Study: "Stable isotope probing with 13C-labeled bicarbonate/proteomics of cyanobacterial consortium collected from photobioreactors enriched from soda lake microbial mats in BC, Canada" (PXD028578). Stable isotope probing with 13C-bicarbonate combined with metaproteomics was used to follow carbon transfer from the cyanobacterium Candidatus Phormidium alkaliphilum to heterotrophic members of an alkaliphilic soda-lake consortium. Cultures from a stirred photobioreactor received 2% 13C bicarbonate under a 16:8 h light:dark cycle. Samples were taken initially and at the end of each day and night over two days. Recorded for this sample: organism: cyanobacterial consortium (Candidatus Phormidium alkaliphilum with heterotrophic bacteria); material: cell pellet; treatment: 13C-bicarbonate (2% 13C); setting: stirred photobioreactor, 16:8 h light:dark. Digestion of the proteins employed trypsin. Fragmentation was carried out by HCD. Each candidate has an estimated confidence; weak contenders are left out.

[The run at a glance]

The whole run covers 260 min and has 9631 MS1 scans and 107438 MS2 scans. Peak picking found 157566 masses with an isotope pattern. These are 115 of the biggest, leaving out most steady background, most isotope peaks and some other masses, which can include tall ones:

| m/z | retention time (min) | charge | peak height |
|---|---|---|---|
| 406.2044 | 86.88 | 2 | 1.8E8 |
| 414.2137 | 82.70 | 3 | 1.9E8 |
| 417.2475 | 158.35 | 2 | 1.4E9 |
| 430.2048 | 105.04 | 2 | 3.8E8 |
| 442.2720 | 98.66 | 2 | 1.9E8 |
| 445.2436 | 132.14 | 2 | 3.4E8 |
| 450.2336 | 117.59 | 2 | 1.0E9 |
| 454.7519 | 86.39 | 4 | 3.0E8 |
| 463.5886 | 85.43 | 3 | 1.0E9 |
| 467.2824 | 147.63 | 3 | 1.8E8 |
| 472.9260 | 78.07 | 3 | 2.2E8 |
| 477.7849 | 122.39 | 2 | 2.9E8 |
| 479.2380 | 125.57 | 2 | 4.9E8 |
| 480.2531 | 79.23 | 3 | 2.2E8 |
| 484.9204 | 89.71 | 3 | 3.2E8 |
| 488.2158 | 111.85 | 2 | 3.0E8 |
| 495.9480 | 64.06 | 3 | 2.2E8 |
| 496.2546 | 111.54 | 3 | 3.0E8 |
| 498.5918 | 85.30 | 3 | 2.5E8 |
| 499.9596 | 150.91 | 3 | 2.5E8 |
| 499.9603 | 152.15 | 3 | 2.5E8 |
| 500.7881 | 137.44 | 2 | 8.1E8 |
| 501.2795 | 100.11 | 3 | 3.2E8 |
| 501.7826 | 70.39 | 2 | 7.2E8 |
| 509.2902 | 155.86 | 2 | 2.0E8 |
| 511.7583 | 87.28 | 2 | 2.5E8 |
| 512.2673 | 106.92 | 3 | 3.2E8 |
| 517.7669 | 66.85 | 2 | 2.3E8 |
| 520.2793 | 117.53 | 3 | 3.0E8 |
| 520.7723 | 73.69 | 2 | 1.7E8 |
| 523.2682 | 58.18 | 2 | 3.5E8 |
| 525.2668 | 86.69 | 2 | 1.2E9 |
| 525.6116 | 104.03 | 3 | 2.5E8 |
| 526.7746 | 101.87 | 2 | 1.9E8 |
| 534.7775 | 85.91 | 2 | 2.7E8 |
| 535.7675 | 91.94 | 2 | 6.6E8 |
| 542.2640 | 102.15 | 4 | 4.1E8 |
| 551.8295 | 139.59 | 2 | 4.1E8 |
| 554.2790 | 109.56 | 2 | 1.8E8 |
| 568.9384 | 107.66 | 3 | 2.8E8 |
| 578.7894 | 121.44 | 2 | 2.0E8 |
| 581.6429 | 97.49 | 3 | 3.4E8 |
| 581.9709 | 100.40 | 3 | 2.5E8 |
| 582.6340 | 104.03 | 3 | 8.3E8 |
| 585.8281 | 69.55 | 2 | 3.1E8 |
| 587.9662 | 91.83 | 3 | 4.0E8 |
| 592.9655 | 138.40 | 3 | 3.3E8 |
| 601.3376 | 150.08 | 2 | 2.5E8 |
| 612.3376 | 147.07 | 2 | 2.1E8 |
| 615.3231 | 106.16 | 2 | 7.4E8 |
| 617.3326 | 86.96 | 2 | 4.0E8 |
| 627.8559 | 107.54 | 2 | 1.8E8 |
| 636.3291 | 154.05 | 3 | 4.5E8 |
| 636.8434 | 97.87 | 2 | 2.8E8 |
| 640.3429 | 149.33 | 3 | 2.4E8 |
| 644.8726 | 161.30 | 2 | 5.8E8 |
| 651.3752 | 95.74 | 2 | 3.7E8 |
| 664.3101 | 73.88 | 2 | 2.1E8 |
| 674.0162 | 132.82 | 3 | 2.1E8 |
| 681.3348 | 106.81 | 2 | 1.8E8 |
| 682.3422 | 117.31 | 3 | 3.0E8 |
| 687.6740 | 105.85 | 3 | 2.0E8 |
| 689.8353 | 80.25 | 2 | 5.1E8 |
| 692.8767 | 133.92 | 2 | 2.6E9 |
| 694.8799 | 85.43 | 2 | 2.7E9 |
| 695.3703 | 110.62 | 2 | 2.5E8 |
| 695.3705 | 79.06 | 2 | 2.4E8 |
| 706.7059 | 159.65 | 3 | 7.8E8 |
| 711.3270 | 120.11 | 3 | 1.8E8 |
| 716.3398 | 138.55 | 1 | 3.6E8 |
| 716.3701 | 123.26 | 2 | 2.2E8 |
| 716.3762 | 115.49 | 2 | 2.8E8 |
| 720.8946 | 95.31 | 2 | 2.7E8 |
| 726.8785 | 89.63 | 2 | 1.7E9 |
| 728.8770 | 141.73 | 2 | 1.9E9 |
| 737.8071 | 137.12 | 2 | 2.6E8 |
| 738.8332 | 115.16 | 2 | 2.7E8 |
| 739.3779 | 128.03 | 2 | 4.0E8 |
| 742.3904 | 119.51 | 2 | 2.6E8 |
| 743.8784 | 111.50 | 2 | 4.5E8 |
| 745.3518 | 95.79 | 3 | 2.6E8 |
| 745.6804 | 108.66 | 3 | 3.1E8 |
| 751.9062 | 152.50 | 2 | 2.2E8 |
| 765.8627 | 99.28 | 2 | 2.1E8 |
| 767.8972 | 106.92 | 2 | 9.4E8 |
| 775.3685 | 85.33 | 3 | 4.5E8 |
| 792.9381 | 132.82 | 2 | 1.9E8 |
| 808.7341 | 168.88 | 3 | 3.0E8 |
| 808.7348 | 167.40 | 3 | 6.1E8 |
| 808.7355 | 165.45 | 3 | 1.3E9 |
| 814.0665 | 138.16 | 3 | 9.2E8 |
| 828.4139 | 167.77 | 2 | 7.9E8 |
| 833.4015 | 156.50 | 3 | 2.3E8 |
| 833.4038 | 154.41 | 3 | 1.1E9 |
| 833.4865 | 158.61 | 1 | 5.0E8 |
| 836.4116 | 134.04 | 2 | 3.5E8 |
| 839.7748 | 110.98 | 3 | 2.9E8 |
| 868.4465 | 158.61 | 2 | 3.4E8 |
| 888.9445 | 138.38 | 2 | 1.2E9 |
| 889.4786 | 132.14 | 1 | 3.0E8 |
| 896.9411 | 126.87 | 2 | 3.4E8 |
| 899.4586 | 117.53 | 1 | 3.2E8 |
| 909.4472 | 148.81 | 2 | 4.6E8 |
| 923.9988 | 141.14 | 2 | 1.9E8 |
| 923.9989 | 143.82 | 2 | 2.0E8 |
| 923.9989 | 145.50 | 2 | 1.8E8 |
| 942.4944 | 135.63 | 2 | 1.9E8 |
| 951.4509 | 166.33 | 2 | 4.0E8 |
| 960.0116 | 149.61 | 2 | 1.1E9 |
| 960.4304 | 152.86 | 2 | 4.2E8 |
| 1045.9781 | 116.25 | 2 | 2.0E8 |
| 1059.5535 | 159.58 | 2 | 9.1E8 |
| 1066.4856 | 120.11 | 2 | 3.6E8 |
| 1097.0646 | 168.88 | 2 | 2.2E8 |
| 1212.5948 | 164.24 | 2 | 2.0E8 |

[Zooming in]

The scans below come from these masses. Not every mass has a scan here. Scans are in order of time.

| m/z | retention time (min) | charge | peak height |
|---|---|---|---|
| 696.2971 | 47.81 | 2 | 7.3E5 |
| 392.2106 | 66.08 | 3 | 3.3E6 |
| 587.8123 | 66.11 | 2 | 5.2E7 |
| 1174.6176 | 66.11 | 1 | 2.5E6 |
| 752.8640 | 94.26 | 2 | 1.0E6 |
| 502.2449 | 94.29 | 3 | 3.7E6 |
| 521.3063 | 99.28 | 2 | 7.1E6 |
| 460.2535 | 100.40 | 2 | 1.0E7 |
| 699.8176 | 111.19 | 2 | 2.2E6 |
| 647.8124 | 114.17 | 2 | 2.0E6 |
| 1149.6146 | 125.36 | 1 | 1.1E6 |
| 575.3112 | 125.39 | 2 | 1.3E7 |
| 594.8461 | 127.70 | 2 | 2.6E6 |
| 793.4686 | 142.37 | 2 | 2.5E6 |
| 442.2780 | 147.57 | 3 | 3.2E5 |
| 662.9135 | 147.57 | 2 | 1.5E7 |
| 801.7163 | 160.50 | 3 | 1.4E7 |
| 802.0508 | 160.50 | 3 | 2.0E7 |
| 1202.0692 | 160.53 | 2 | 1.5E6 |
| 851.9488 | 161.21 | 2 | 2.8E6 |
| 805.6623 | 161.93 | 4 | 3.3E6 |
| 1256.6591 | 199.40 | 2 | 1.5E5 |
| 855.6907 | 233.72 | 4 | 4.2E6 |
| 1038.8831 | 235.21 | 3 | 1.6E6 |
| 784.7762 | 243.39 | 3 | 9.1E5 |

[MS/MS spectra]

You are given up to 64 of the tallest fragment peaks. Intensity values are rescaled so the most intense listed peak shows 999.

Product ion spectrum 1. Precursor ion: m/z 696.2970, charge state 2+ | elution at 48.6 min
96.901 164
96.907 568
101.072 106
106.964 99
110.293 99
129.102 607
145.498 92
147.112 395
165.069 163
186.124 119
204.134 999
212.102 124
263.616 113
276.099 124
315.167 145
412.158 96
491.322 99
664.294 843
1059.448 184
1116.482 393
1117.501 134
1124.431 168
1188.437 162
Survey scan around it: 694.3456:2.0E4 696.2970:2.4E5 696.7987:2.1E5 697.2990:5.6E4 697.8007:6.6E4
Identified fragments: -
Ranked matches: no peptide assigned

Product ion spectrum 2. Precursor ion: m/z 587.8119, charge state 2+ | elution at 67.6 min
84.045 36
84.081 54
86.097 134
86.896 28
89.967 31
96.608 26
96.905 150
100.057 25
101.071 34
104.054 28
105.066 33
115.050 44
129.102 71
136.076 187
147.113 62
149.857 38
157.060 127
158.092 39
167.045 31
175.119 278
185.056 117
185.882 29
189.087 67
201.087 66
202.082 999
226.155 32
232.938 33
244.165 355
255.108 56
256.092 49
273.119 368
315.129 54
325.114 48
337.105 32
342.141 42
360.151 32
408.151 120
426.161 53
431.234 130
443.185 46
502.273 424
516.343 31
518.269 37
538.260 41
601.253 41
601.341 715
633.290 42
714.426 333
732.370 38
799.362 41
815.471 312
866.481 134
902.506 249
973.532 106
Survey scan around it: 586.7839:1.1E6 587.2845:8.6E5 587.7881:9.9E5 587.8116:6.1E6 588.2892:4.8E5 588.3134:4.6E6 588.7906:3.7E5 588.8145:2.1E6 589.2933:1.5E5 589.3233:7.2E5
Identified fragments:
175.119 y1
431.234 y4
502.273 y5
601.341 y6
714.426 y7
815.471 y8
902.506 y9
202.082 b2
273.119 b3
360.151 b4
158.092 y1-NH3
185.056 b2-NH3
255.108 b3-H2O
256.092 b3-NH3
342.141 b4-H2O
443.185 b5-H2O
189.087 int ST
86.097 immonium L/I
Ranked matches:
  SNASTIVANAAR, 99%

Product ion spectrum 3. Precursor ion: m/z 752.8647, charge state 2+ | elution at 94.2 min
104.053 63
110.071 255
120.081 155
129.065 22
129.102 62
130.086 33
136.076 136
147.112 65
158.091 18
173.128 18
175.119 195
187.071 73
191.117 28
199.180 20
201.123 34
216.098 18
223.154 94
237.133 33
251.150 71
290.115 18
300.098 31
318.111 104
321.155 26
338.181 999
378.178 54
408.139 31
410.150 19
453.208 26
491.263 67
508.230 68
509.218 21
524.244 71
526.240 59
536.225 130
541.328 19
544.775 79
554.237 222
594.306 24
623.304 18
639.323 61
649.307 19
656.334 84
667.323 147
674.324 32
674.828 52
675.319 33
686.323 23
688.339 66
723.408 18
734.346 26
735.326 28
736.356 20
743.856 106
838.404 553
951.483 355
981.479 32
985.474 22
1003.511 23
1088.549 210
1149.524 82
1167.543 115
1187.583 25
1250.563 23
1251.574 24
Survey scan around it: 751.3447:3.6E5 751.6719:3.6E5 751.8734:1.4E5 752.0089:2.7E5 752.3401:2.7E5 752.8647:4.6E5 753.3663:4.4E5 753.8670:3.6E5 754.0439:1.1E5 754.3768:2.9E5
Identified fragments:
175.119 y1
338.181 y2
453.208 y3
524.244 y4
838.404 y7
951.483 y8
1088.549 y9
544.775 y9++
594.306 y10++
688.339 y12++
187.071 b2
318.111 b3
554.237 b5
667.323 b6
981.479 b9
1167.543 b11
158.091 y1-NH3
321.155 y2-NH3
734.346 y6-NH3
300.098 b3-H2O
536.225 b5-H2O
649.307 b6-H2O
1149.524 b11-H2O
290.115 a3
526.240 a5
639.323 a6
743.856 parent-H2O++
173.128 int IS-CO
201.123 int IS
216.098 int SQ
223.154 int HI-CO
237.133 int VH
251.150 int HI
104.053 immonium M
110.071 immonium H
136.076 immonium Y
Ranked matches:
  EGMVHISQVADYR, 99%

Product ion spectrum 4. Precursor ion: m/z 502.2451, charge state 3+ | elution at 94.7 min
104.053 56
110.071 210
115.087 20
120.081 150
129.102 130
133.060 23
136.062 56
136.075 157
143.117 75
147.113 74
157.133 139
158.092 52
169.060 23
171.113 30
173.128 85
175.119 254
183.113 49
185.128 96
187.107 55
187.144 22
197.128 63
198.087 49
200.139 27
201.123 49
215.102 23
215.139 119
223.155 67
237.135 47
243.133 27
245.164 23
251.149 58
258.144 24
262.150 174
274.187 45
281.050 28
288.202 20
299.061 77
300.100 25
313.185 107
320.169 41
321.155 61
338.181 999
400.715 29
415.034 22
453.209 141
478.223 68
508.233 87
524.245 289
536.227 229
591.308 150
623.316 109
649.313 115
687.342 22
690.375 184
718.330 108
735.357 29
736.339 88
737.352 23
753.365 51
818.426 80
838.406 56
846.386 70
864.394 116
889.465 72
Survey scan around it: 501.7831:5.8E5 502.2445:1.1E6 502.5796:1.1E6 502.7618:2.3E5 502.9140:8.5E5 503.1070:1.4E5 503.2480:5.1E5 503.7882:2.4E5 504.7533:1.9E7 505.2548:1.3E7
Same neutral mass as scan 3, at another charge. The peaks in common include scan 3's y1, y2, y3, y4 and y7.
Identified fragments:
175.119 y1
338.181 y2
453.209 y3
524.245 y4
623.316 y5
838.406 y7
158.092 y1-NH3
320.169 y2-H2O
321.155 y2-NH3
169.060 b2-H2O
300.100 b3-H2O
536.227 b5-H2O
649.313 b6-H2O
736.339 b7-H2O
864.394 b8-H2O
143.117 int VA-CO
171.113 int VA
173.128 int IS-CO
183.113 int IS-H2O
201.123 int IS
223.155 int HI-CO
237.135 int VH
251.149 int HI
104.053 immonium M
110.071 immonium H
136.075 immonium Y
Ranked matches:
  EGMVHISQVADYR, 99%

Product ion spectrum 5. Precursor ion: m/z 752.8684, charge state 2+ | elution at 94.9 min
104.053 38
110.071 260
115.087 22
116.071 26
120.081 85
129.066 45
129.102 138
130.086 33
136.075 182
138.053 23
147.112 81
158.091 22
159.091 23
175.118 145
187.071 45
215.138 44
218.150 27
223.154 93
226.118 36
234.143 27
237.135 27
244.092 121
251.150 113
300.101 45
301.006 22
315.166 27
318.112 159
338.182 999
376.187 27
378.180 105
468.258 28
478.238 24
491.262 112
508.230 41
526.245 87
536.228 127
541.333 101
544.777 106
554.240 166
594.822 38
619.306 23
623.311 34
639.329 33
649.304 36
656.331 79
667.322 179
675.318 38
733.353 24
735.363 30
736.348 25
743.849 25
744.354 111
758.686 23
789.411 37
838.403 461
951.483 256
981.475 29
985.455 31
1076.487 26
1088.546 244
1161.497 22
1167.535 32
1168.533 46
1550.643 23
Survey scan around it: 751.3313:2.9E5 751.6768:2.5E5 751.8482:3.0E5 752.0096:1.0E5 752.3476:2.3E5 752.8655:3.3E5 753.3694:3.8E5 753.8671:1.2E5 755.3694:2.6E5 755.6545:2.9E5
Same precursor as scan 3. Recurring here: scan 3's b9, b11, y1, y2, y7, y8, y9 and y9++.
Identified fragments:
175.118 y1
338.182 y2
623.311 y5
376.187 y6++
838.403 y7
951.483 y8
1088.546 y9
544.777 y9++
187.071 b2
318.112 b3
554.240 b5
667.322 b6
981.475 b9
1167.535 b11
158.091 y1-NH3
733.353 y6-H2O
300.101 b3-H2O
536.228 b5-H2O
649.304 b6-H2O
736.348 b7-H2O
526.245 a5
639.329 a6
743.849 parent-H2O++
744.354 parent-NH3++
223.154 int HI-CO
237.135 int VH
251.150 int HI
315.166 int SQV
104.053 immonium M
110.071 immonium H
136.075 immonium Y
Ranked matches:
  EGMVHISQVADYR, 90%

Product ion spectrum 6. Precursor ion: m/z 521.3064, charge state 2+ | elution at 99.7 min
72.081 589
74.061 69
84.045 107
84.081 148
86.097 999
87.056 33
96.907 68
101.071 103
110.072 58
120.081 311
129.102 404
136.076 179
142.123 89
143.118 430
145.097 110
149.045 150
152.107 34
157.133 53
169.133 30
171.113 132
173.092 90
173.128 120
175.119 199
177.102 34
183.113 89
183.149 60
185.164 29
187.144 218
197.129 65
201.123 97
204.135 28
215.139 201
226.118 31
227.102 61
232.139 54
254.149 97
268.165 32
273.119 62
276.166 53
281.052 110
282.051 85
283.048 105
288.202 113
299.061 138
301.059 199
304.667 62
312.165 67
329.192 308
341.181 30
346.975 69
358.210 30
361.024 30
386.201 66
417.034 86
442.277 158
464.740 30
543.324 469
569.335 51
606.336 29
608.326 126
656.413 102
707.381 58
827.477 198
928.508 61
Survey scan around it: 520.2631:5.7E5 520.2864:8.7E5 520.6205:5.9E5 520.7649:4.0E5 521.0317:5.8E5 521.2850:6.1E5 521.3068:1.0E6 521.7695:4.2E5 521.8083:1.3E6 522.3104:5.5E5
Identified fragments:
175.119 y1
232.139 y2
329.192 y3
442.277 y4
543.324 y5
656.413 y6
827.477 y8
928.508 y9
215.139 b2
386.201 b4
312.165 y3-NH3
197.129 b2-H2O
254.149 b3-H2O
187.144 a2
358.210 a4
268.165 int LPG
273.119 int TGN
74.061 immonium T
86.097 immonium L/I
87.056 immonium N
Ranked matches:
  LTGNITLPGR, 99%

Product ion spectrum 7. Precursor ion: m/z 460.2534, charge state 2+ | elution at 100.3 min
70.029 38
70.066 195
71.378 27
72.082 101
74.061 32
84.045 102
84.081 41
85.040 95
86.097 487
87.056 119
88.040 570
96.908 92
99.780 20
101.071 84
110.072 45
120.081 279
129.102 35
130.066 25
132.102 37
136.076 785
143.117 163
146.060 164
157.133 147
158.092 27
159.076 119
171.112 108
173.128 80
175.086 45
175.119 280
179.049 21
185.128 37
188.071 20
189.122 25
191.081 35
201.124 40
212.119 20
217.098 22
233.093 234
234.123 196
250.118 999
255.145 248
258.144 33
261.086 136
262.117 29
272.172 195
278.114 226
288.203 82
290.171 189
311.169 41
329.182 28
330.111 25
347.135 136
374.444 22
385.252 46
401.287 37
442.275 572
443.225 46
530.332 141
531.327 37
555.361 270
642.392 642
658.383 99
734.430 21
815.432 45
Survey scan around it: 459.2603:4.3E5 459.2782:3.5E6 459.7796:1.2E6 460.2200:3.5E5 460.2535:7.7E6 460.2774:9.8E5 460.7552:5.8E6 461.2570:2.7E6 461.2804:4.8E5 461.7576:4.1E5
Identified fragments:
175.119 y1
272.172 y2
385.252 y3
442.275 y4
555.361 y5
642.392 y6
278.114 b2
158.092 y1-NH3
255.145 y2-NH3
261.086 b2-NH3
347.135 b3-H2O
87.056 a1
250.118 a2
143.117 int LG-CO
171.112 int LG
173.128 int SL-CO
201.124 int SL
258.144 int SLG
70.066 immonium P
86.097 immonium L/I
136.076 immonium Y
Ranked matches:
  NYSLGLPR, 95%

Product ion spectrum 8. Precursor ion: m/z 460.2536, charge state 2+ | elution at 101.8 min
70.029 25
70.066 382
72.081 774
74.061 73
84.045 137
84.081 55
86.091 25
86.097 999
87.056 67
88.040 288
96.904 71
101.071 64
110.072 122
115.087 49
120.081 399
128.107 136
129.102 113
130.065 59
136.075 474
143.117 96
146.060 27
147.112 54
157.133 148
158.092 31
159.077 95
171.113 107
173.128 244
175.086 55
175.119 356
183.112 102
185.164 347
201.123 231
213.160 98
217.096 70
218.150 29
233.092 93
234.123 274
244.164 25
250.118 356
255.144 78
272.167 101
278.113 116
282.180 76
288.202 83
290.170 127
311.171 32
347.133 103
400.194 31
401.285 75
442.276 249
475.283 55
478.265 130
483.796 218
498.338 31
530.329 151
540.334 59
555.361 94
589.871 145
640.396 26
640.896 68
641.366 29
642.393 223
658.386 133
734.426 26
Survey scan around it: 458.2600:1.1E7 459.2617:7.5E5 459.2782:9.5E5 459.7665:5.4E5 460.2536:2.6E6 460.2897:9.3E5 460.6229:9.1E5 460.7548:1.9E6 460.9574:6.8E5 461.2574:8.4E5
The same precursor as scan 7, but 2 min later. Shared peaks include scan 7's b2, y1, y4, y5 and y6.
Identified fragments:
175.119 y1
442.276 y4
555.361 y5
642.393 y6
278.113 b2
158.092 y1-NH3
255.144 y2-NH3
347.133 b3-H2O
87.056 a1
250.118 a2
70.066 immonium P
86.097 immonium L/I
136.075 immonium Y
Ranked matches:
  NYSLGLPR, 95%

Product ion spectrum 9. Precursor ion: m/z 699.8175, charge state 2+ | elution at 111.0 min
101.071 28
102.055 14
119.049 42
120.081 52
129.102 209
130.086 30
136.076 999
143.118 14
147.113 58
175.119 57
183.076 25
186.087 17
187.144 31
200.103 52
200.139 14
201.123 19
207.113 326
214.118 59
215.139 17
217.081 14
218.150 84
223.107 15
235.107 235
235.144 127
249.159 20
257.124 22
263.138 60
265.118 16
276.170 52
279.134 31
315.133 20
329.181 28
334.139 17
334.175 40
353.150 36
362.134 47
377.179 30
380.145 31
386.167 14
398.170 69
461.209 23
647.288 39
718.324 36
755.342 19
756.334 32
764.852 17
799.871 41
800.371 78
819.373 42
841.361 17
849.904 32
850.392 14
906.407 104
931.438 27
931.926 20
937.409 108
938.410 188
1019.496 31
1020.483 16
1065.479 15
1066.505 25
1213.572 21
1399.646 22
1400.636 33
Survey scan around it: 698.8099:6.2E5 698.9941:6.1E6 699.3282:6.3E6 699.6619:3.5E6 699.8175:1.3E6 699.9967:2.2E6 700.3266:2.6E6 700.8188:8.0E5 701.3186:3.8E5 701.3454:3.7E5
Identified fragments:
175.119 y1
461.209 y4
647.288 y5
718.324 y6
819.373 y7
906.407 y8
1019.496 y9
217.081 b2
380.145 b3
362.134 b3-H2O
102.055 a1
136.076 immonium Y
Ranked matches:
  ESYLSTAWNGDR, 99%

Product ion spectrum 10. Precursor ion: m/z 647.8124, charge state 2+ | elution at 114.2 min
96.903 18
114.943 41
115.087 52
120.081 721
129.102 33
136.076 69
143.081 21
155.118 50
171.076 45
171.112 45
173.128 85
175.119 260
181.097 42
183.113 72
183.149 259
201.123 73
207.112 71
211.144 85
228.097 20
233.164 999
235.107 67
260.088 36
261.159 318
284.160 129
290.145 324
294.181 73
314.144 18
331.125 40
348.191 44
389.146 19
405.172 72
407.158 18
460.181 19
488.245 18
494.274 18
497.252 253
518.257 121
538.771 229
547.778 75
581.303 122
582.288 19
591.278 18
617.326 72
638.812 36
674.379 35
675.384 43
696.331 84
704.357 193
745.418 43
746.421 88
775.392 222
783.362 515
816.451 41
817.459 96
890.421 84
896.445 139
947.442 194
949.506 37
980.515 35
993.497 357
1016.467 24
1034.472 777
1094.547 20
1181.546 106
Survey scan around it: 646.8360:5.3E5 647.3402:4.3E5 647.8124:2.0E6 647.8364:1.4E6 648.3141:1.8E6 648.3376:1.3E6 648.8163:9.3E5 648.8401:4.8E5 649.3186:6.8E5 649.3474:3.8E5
Identified fragments:
175.119 y1
290.145 y2
405.172 y3
518.257 y4
617.326 y5
704.357 y6
775.392 y7
890.421 y8
947.442 y9
1034.472 y10
1181.546 y11
261.159 b2
348.191 b3
591.278 b6
1016.467 y10-H2O
233.164 a2
638.812 parent-H2O++
207.112 int FS-CO
235.107 int FS
260.088 int SGD
331.125 int SGDA
407.158 int FSGD
120.081 immonium F
Ranked matches:
  IFSGDASVLDDR, 90%

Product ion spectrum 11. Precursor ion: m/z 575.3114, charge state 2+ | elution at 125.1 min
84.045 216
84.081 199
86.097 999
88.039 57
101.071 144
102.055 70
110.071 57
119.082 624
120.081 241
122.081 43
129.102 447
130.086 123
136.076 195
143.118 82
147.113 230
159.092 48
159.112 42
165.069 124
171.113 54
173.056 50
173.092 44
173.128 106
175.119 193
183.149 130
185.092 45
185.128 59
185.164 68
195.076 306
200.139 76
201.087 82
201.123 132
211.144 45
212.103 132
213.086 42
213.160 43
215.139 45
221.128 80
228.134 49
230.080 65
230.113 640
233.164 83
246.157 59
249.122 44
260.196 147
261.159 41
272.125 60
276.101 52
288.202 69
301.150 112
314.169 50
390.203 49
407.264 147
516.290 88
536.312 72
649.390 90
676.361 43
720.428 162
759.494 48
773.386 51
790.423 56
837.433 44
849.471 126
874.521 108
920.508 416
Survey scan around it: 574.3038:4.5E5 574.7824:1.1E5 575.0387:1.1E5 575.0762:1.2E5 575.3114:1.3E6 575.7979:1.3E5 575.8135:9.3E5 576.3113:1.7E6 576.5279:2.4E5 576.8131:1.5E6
Identified fragments:
147.113 y1
260.196 y2
407.264 y3
536.312 y4
649.390 y5
720.428 y6
849.471 y7
920.508 y8
230.113 b2
301.150 b3
129.102 y1-H2O
130.086 y1-NH3
212.103 b2-H2O
213.086 b2-NH3
173.092 int AE-CO
185.128 int AL
201.087 int AE
233.164 int FL-CO
261.159 int FL
272.125 int AEA
314.169 int EAL
390.203 int LEF
84.045 immonium E-H2O
84.081 immonium K-NH3
86.097 immonium L/I
101.071 immonium Q
102.055 immonium E
120.081 immonium F
Ranked matches:
  TQAEALEFLK, 99%

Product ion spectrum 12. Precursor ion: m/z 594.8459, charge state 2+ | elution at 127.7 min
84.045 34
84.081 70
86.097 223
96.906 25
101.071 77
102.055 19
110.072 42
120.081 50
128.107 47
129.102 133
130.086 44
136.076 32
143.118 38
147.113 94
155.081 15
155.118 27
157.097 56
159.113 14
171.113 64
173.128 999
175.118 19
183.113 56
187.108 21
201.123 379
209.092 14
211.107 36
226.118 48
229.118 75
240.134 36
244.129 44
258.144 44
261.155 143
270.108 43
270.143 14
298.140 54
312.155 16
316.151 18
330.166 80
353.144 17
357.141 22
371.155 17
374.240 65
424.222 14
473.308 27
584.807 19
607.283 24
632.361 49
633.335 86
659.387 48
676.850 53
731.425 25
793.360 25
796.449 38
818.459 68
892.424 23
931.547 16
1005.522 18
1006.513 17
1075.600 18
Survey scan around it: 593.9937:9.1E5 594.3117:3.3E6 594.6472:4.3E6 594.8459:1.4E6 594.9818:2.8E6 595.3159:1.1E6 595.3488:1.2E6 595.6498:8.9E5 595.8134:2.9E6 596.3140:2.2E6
Identified fragments:
147.113 y1
632.361 y6
731.425 y7
818.459 y8
931.547 y9
1075.600 y11
171.113 b2
258.144 b3
129.102 y1-H2O
130.086 y1-NH3
240.134 b3-H2O
143.118 a2
84.081 immonium K-NH3
86.097 immonium L/I
Ranked matches:
  IGSLSVASDLVK, 99%

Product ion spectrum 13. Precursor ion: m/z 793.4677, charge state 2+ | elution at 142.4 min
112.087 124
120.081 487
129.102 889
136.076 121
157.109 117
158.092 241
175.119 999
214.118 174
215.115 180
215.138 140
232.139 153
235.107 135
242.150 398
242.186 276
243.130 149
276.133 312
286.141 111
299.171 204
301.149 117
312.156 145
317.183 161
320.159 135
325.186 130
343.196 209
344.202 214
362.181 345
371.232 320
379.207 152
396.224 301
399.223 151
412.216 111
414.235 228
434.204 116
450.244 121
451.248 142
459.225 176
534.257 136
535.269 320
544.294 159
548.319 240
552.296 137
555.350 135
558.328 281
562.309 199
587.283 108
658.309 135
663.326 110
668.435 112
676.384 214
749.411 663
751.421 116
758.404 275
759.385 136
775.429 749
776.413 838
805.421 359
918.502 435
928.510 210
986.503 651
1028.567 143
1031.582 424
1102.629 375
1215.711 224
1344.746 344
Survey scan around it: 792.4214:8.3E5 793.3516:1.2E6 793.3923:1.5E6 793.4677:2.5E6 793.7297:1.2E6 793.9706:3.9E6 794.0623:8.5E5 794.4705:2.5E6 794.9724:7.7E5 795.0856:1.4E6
Identified fragments:
175.119 y1
548.319 y4
676.384 y5
805.421 y6
918.502 y7
1031.582 y8
1102.629 y9
1215.711 y10
1344.746 y11
242.186 b2
371.232 b3
555.350 b5
668.435 b6
157.109 y1-H2O
158.092 y1-NH3
451.248 y7-NH3++
112.087 immonium R-NH3
136.076 immonium Y
Ranked matches:
  LKELALLEQPYIR, 98%

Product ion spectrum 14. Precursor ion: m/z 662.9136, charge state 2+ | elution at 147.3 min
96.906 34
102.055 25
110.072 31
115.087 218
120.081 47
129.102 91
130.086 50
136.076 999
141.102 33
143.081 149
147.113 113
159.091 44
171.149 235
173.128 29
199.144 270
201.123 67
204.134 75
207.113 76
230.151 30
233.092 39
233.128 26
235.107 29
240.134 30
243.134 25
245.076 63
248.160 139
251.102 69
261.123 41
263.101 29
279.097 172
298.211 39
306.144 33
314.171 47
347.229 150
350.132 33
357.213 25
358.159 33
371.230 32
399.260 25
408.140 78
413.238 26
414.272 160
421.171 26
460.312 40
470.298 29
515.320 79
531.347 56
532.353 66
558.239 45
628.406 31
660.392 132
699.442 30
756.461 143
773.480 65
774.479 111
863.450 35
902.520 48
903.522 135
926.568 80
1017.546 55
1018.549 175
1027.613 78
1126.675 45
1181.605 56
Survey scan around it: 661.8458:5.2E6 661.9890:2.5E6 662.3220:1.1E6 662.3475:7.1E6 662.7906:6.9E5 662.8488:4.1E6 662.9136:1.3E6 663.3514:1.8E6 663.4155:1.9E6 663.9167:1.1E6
Identified fragments:
147.113 y1
204.134 y2
414.272 y4
515.320 y5
628.406 y6
699.442 y7
756.461 y8
926.568 y10
1027.613 y11
1126.675 y12
199.144 b2
298.211 b3
399.260 b4
129.102 y1-H2O
130.086 y1-NH3
171.149 a2
357.213 int VVTG
371.230 int VTGL
Ranked matches:
  VVVTGLGAITPIGK, 99%
Further peaks fit a co-eluting peptide: AAYDEIEAIVTK [z=2] - b2 143.081, y2 248.160, b3 306.144, y3 347.229, b4 421.171, y4 460.312, y5 531.347, y6 660.392, y7 773.480, y8 902.520, y9 1017.546

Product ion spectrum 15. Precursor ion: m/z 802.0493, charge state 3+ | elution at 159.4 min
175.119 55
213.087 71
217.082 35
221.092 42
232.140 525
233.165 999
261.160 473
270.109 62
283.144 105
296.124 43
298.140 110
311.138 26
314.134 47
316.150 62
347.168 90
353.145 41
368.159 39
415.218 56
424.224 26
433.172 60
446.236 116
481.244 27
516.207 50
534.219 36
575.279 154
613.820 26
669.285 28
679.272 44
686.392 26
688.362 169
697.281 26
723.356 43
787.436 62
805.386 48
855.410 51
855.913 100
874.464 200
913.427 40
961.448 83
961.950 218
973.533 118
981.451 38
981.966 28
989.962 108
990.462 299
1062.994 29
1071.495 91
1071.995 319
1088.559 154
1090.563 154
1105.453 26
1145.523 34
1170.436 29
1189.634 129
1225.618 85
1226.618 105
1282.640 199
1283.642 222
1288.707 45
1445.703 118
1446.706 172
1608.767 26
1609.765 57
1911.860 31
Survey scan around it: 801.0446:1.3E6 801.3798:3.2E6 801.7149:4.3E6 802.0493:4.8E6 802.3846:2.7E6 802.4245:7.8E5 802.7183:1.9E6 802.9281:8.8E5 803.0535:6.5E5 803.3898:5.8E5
Identified fragments:
175.119 y1
232.140 y2
347.168 y3
446.236 y4
575.279 y5
688.362 y6
787.436 y7
874.464 y8
973.533 y9
1088.559 y10
1225.618 y11
1282.640 y12
1445.703 y13
723.356 y13++
1608.767 y14
855.410 y15++
961.448 y17++
989.962 y18++
1071.495 y19++
261.160 b2
424.224 b3
481.244 b4
981.451 y18-NH3++
233.165 a2
213.087 int PD
217.082 int DT
221.092 int YG
270.109 int GPD
283.144 int FY-CO
296.124 int PDT-H2O
311.138 int FY
314.134 int PDT
368.159 int FYG
433.172 int YGPD
697.281 int PDTYYG
855.913 y15++ isotope
961.950 y17++ isotope
990.462 y18++ isotope
1071.995 y19++ isotope
1226.618 y11 isotope
1283.642 y12 isotope
1446.706 y13 isotope
1609.765 y14 isotope
Ranked matches:
  LFYGPDTYYGHDVSVLEVDGR isolated at M+2, 99%

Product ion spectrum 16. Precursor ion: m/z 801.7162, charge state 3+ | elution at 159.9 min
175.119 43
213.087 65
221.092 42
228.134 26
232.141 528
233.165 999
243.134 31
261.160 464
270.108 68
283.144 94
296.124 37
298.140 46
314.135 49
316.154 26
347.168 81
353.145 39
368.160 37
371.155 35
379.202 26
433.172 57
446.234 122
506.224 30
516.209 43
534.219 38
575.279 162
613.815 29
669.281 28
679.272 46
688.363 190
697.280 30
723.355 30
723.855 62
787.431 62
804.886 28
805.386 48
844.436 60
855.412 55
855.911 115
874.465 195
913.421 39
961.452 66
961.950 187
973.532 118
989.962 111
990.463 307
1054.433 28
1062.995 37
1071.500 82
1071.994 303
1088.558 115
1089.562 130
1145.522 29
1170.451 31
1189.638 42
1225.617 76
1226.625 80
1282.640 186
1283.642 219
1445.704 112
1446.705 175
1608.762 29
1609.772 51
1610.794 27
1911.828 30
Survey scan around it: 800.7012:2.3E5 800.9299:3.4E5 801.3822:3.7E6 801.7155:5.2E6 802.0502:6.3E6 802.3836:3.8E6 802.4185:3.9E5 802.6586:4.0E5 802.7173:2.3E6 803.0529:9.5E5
Identified fragments:
175.119 y1
232.141 y2
347.168 y3
446.234 y4
575.279 y5
688.363 y6
787.431 y7
874.465 y8
973.532 y9
1088.558 y10
1225.617 y11
1282.640 y12
1445.704 y13
723.355 y13++
1608.762 y14
804.886 y14++
855.412 y15++
961.452 y17++
989.962 y18++
1071.500 y19++
261.160 b2
233.165 a2
213.087 int PD
221.092 int YG
243.134 int LE
270.108 int GPD
296.124 int PDT-H2O
314.135 int PDT
368.160 int FYG
371.155 int GPDT
433.172 int YGPD
697.280 int PDTYYG
723.855 y13++ isotope
805.386 y14++ isotope
855.911 y15++ isotope
961.950 y17++ isotope
990.463 y18++ isotope
1071.994 y19++ isotope
1089.562 y10 isotope
1226.625 y11 isotope
1283.642 y12 isotope
1446.705 y13 isotope
1609.772 y14 isotope
Ranked matches:
  LFYGPDTYYGHDVSVLEVDGR isolated at M+1, 99%

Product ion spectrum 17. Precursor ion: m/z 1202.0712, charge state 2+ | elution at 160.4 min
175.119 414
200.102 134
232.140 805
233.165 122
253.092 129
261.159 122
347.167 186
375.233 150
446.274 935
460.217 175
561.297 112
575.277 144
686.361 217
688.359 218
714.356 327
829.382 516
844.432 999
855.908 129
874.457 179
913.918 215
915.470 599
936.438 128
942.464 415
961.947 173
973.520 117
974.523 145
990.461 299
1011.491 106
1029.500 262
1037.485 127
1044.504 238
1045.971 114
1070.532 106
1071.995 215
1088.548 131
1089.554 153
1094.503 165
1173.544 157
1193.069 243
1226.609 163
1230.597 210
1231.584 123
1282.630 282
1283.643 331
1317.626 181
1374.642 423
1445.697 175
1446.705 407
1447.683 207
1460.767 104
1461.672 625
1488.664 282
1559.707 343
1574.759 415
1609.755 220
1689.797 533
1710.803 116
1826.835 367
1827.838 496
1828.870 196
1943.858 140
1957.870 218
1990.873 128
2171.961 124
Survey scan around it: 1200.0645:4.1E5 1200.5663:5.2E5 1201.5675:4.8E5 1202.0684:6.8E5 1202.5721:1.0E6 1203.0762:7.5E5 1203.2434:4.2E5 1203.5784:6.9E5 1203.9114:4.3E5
Identified fragments:
175.119 y1
232.140 y2
347.167 y3
575.277 y5
688.359 y6
874.457 y8
973.520 y9
1088.548 y10
1282.630 y12
1445.697 y13
261.159 b2
1827.838 b16
1070.532 y10-H2O
714.356 y13-H2O++
233.165 a2
1193.069 parent-NH3++
974.523 y9 isotope
1089.554 y10 isotope
1283.643 y12 isotope
1446.705 y13 isotope
Ranked matches:
  LFYGPDTYYGHDVSVLEVDGR isolated at M+1, 99%

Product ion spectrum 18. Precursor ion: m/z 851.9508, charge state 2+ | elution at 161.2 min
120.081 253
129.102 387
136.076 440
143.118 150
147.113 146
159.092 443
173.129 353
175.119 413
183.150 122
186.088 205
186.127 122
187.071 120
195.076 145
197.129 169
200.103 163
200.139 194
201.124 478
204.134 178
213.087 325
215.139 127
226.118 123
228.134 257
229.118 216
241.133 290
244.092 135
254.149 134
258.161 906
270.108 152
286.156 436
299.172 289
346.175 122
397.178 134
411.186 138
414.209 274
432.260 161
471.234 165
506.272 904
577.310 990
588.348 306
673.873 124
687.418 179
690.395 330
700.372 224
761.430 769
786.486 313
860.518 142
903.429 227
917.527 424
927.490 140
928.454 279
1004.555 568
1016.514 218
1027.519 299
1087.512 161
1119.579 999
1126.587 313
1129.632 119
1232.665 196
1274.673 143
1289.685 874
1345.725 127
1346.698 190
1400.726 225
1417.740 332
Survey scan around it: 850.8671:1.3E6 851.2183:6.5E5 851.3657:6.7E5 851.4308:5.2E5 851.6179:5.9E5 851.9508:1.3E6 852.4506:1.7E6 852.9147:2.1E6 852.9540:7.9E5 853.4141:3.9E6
Identified fragments:
175.119 y1
506.272 y4
577.310 y5
690.395 y6
761.430 y7
917.527 y9
1004.555 y10
1119.579 y11
1232.665 y12
1289.685 y13
1417.740 y14
286.156 b2
414.209 b3
471.234 b4
1126.587 b11
1400.726 y14-NH3
700.372 y14-H2O++
258.161 a2
186.088 int QG
200.139 int VQ-CO
201.124 int ID-CO
228.134 int VQ
229.118 int ID
299.172 int QGI
120.081 immonium F
159.092 immonium W
Ranked matches:
  WVQGIDSGVAIAPSFR, 99%

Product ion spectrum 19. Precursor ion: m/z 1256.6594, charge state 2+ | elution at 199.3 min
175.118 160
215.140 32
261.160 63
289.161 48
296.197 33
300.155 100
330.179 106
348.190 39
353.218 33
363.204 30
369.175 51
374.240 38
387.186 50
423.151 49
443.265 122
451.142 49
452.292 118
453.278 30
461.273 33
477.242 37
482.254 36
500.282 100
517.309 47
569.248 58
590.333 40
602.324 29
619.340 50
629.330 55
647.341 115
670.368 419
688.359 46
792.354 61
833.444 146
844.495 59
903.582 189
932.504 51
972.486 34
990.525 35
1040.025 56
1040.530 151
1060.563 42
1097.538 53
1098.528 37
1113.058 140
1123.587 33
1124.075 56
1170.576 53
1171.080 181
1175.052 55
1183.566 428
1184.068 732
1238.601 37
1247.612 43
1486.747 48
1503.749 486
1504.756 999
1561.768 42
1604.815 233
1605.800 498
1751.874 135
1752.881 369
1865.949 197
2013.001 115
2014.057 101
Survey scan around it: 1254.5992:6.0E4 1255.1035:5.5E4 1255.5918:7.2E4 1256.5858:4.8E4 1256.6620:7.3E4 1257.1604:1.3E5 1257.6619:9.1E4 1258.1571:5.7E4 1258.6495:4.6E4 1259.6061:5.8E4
Identified fragments:
175.118 y1
517.309 y5
833.444 y8
932.504 y9
1060.563 y10
1503.749 y14
1604.815 y15
1751.874 y16
1171.080 y21++
300.155 b3
387.186 b4
647.341 b6
500.282 y5-NH3
1486.747 y14-NH3
369.175 b4-H2O
482.254 b5-H2O
629.330 b6-H2O
990.525 b9-H2O
1561.768 b14-H2O
619.340 a6
1247.612 parent-NH3++
330.179 int SIF-H2O
348.190 int SIF
374.240 int IFL
461.273 int SIFL
1504.756 y14 isotope
1752.881 y16 isotope
Ranked matches:
  IGESIFLFTPSC(+57.02)VQVSTQSGVVR isolated at M+1, 90%

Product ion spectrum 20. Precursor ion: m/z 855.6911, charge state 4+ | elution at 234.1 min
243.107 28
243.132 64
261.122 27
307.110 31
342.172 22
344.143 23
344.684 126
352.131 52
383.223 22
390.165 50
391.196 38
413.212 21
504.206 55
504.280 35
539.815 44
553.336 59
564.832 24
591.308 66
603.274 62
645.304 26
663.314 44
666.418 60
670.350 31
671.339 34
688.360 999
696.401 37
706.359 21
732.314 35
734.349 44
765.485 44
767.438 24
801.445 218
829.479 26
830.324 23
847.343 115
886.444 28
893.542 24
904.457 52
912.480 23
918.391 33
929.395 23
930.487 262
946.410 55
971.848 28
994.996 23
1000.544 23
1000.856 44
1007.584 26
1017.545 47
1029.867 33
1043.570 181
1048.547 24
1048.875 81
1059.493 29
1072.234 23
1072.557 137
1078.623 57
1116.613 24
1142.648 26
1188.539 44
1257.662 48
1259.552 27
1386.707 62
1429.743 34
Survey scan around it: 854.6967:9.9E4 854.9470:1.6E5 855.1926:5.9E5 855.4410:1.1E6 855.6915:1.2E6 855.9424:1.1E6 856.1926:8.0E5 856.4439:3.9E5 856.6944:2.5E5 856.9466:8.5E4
Identified fragments: -
Ranked matches: no reliable match

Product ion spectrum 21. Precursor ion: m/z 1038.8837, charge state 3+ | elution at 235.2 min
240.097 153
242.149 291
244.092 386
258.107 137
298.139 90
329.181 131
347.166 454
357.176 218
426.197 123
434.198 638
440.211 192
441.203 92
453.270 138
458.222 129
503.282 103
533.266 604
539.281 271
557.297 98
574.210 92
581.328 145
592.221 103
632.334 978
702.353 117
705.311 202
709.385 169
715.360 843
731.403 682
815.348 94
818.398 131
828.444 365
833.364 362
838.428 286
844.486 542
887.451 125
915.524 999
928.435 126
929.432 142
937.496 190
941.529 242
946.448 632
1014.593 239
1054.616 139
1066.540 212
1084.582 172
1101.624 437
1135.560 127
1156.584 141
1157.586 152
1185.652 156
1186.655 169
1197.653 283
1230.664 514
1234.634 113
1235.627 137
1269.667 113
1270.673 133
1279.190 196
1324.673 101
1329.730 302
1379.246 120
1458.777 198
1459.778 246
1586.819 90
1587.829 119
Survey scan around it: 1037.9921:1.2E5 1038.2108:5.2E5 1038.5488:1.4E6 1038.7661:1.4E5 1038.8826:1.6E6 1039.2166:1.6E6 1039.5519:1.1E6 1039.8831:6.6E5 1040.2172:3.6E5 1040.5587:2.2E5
Identified fragments:
503.282 y4
715.360 y6
828.444 y7
941.529 y8
1054.616 y9
1185.652 y10
244.092 b3
357.176 b4
458.222 b5
557.297 b6
1269.667 y23-H2O++
440.211 b5-H2O
539.281 b6-H2O
329.181 a4
242.149 int AGL
1186.655 y10 isotope
Ranked matches:
  DAGLTVYPVAEAAEKADLIMILLPDEVQK isolated at M+2, 90%

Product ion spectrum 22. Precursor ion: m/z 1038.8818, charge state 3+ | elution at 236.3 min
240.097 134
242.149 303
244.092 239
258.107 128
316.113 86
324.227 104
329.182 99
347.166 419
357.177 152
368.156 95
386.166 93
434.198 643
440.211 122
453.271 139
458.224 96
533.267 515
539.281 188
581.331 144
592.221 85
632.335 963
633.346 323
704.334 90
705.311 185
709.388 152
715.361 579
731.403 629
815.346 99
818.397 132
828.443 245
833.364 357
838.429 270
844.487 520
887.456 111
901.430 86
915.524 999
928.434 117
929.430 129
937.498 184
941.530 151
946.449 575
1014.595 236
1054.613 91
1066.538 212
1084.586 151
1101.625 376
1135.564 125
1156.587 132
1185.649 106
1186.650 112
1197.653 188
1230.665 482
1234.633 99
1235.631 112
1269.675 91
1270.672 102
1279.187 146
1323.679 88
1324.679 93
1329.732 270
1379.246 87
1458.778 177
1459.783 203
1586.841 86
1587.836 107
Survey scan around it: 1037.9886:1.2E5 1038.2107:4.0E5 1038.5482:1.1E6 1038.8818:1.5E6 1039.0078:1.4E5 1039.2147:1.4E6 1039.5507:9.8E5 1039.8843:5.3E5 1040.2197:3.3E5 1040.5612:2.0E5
Identified fragments:
715.361 y6
828.443 y7
941.530 y8
1054.613 y9
1185.649 y10
244.092 b3
357.177 b4
458.224 b5
1269.675 y23-H2O++
440.211 b5-H2O
539.281 b6-H2O
329.182 a4
1186.650 y10 isotope
Ranked matches:
  DAGLTVYPVAEAAEKADLIMILLPDEVQK isolated at M+2, 90%

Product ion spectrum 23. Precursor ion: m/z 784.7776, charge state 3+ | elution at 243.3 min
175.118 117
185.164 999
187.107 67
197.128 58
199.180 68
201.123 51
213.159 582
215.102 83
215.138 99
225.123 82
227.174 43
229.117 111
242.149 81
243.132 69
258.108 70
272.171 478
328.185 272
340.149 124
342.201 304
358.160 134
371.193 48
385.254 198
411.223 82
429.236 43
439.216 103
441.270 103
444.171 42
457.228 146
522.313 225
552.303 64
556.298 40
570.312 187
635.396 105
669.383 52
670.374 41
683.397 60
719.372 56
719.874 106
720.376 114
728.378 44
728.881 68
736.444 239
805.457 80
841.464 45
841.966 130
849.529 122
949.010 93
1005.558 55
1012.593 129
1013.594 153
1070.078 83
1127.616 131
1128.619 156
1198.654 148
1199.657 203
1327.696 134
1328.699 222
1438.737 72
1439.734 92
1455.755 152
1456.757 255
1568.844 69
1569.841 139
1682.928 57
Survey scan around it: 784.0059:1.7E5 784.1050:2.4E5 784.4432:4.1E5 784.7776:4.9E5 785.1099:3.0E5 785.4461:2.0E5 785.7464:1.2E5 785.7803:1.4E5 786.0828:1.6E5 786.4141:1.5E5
Identified fragments:
175.118 y1
272.171 y2
385.254 y3
522.313 y4
635.396 y5
736.444 y6
849.529 y7
1012.593 y8
1127.616 y9
1198.654 y10
1327.696 y11
1455.755 y12
728.378 y12++
1568.844 y13
841.464 y14++
670.374 y17+++
213.159 b2
342.201 b3
570.312 b5
669.383 b6
1438.737 y12-NH3
719.372 y12-H2O++
719.874 y12-NH3++
552.303 b5-H2O
185.164 a2
187.107 int DV-CO
197.128 int IT-H2O
199.180 int LI-CO
201.123 int VE-CO
215.102 int DV
215.138 int IT
225.123 int EL-H2O
227.174 int LI
229.117 int VE
242.149 int IQ
243.132 int EL
258.108 int QE
328.185 int LDV
340.149 int ELD-H2O
358.160 int ELD
371.193 int IQE
441.270 int LDVL
444.171 int QEAD
457.228 int VELD
720.376 y12-NH3++ isotope
728.881 y12++ isotope
841.966 y14++ isotope
1013.594 y8 isotope
1128.619 y9 isotope
1199.657 y10 isotope
1328.699 y11 isotope
1439.734 y12-NH3 isotope
1456.757 y12 isotope
1569.841 y13 isotope
Ranked matches:
  LVELDVLIQEADYITLHIPR isolated at M+2, 98%

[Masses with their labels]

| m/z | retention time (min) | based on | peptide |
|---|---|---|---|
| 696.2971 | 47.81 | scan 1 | no label |
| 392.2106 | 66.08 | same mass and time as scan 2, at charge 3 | SNASTIVANAAR |
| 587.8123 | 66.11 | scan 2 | SNASTIVANAAR |
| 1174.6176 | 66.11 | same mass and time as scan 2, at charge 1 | SNASTIVANAAR |
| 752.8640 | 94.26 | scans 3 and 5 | EGMVHISQVADYR |
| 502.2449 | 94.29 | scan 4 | EGMVHISQVADYR |
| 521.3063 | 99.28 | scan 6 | LTGNITLPGR |
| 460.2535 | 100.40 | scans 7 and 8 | NYSLGLPR |
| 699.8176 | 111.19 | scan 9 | ESYLSTAWNGDR |
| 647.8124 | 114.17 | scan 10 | IFSGDASVLDDR |
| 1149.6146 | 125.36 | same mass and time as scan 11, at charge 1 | TQAEALEFLK |
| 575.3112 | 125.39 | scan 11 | TQAEALEFLK |
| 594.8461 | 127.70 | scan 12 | IGSLSVASDLVK |
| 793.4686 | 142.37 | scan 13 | LKELALLEQPYIR |
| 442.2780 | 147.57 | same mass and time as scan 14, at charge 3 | VVVTGLGAITPIGK |
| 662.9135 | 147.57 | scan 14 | VVVTGLGAITPIGK |
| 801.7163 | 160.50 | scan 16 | LFYGPDTYYGHDVSVLEVDGR isolated at M+1 |
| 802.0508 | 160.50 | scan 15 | LFYGPDTYYGHDVSVLEVDGR isolated at M+2 |
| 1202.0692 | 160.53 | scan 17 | LFYGPDTYYGHDVSVLEVDGR isolated at M+1 |
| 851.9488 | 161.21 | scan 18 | WVQGIDSGVAIAPSFR |
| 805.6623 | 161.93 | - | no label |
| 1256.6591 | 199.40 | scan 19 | IGESIFLFTPSC(+57.02)VQVSTQSGVVR isolated at M+1 |
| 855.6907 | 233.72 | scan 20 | no label |
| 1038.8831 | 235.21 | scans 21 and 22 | DAGLTVYPVAEAAEKADLIMILLPDEVQK isolated at M+2 |
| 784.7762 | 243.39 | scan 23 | LVELDVLIQEADYITLHIPR isolated at M+2 |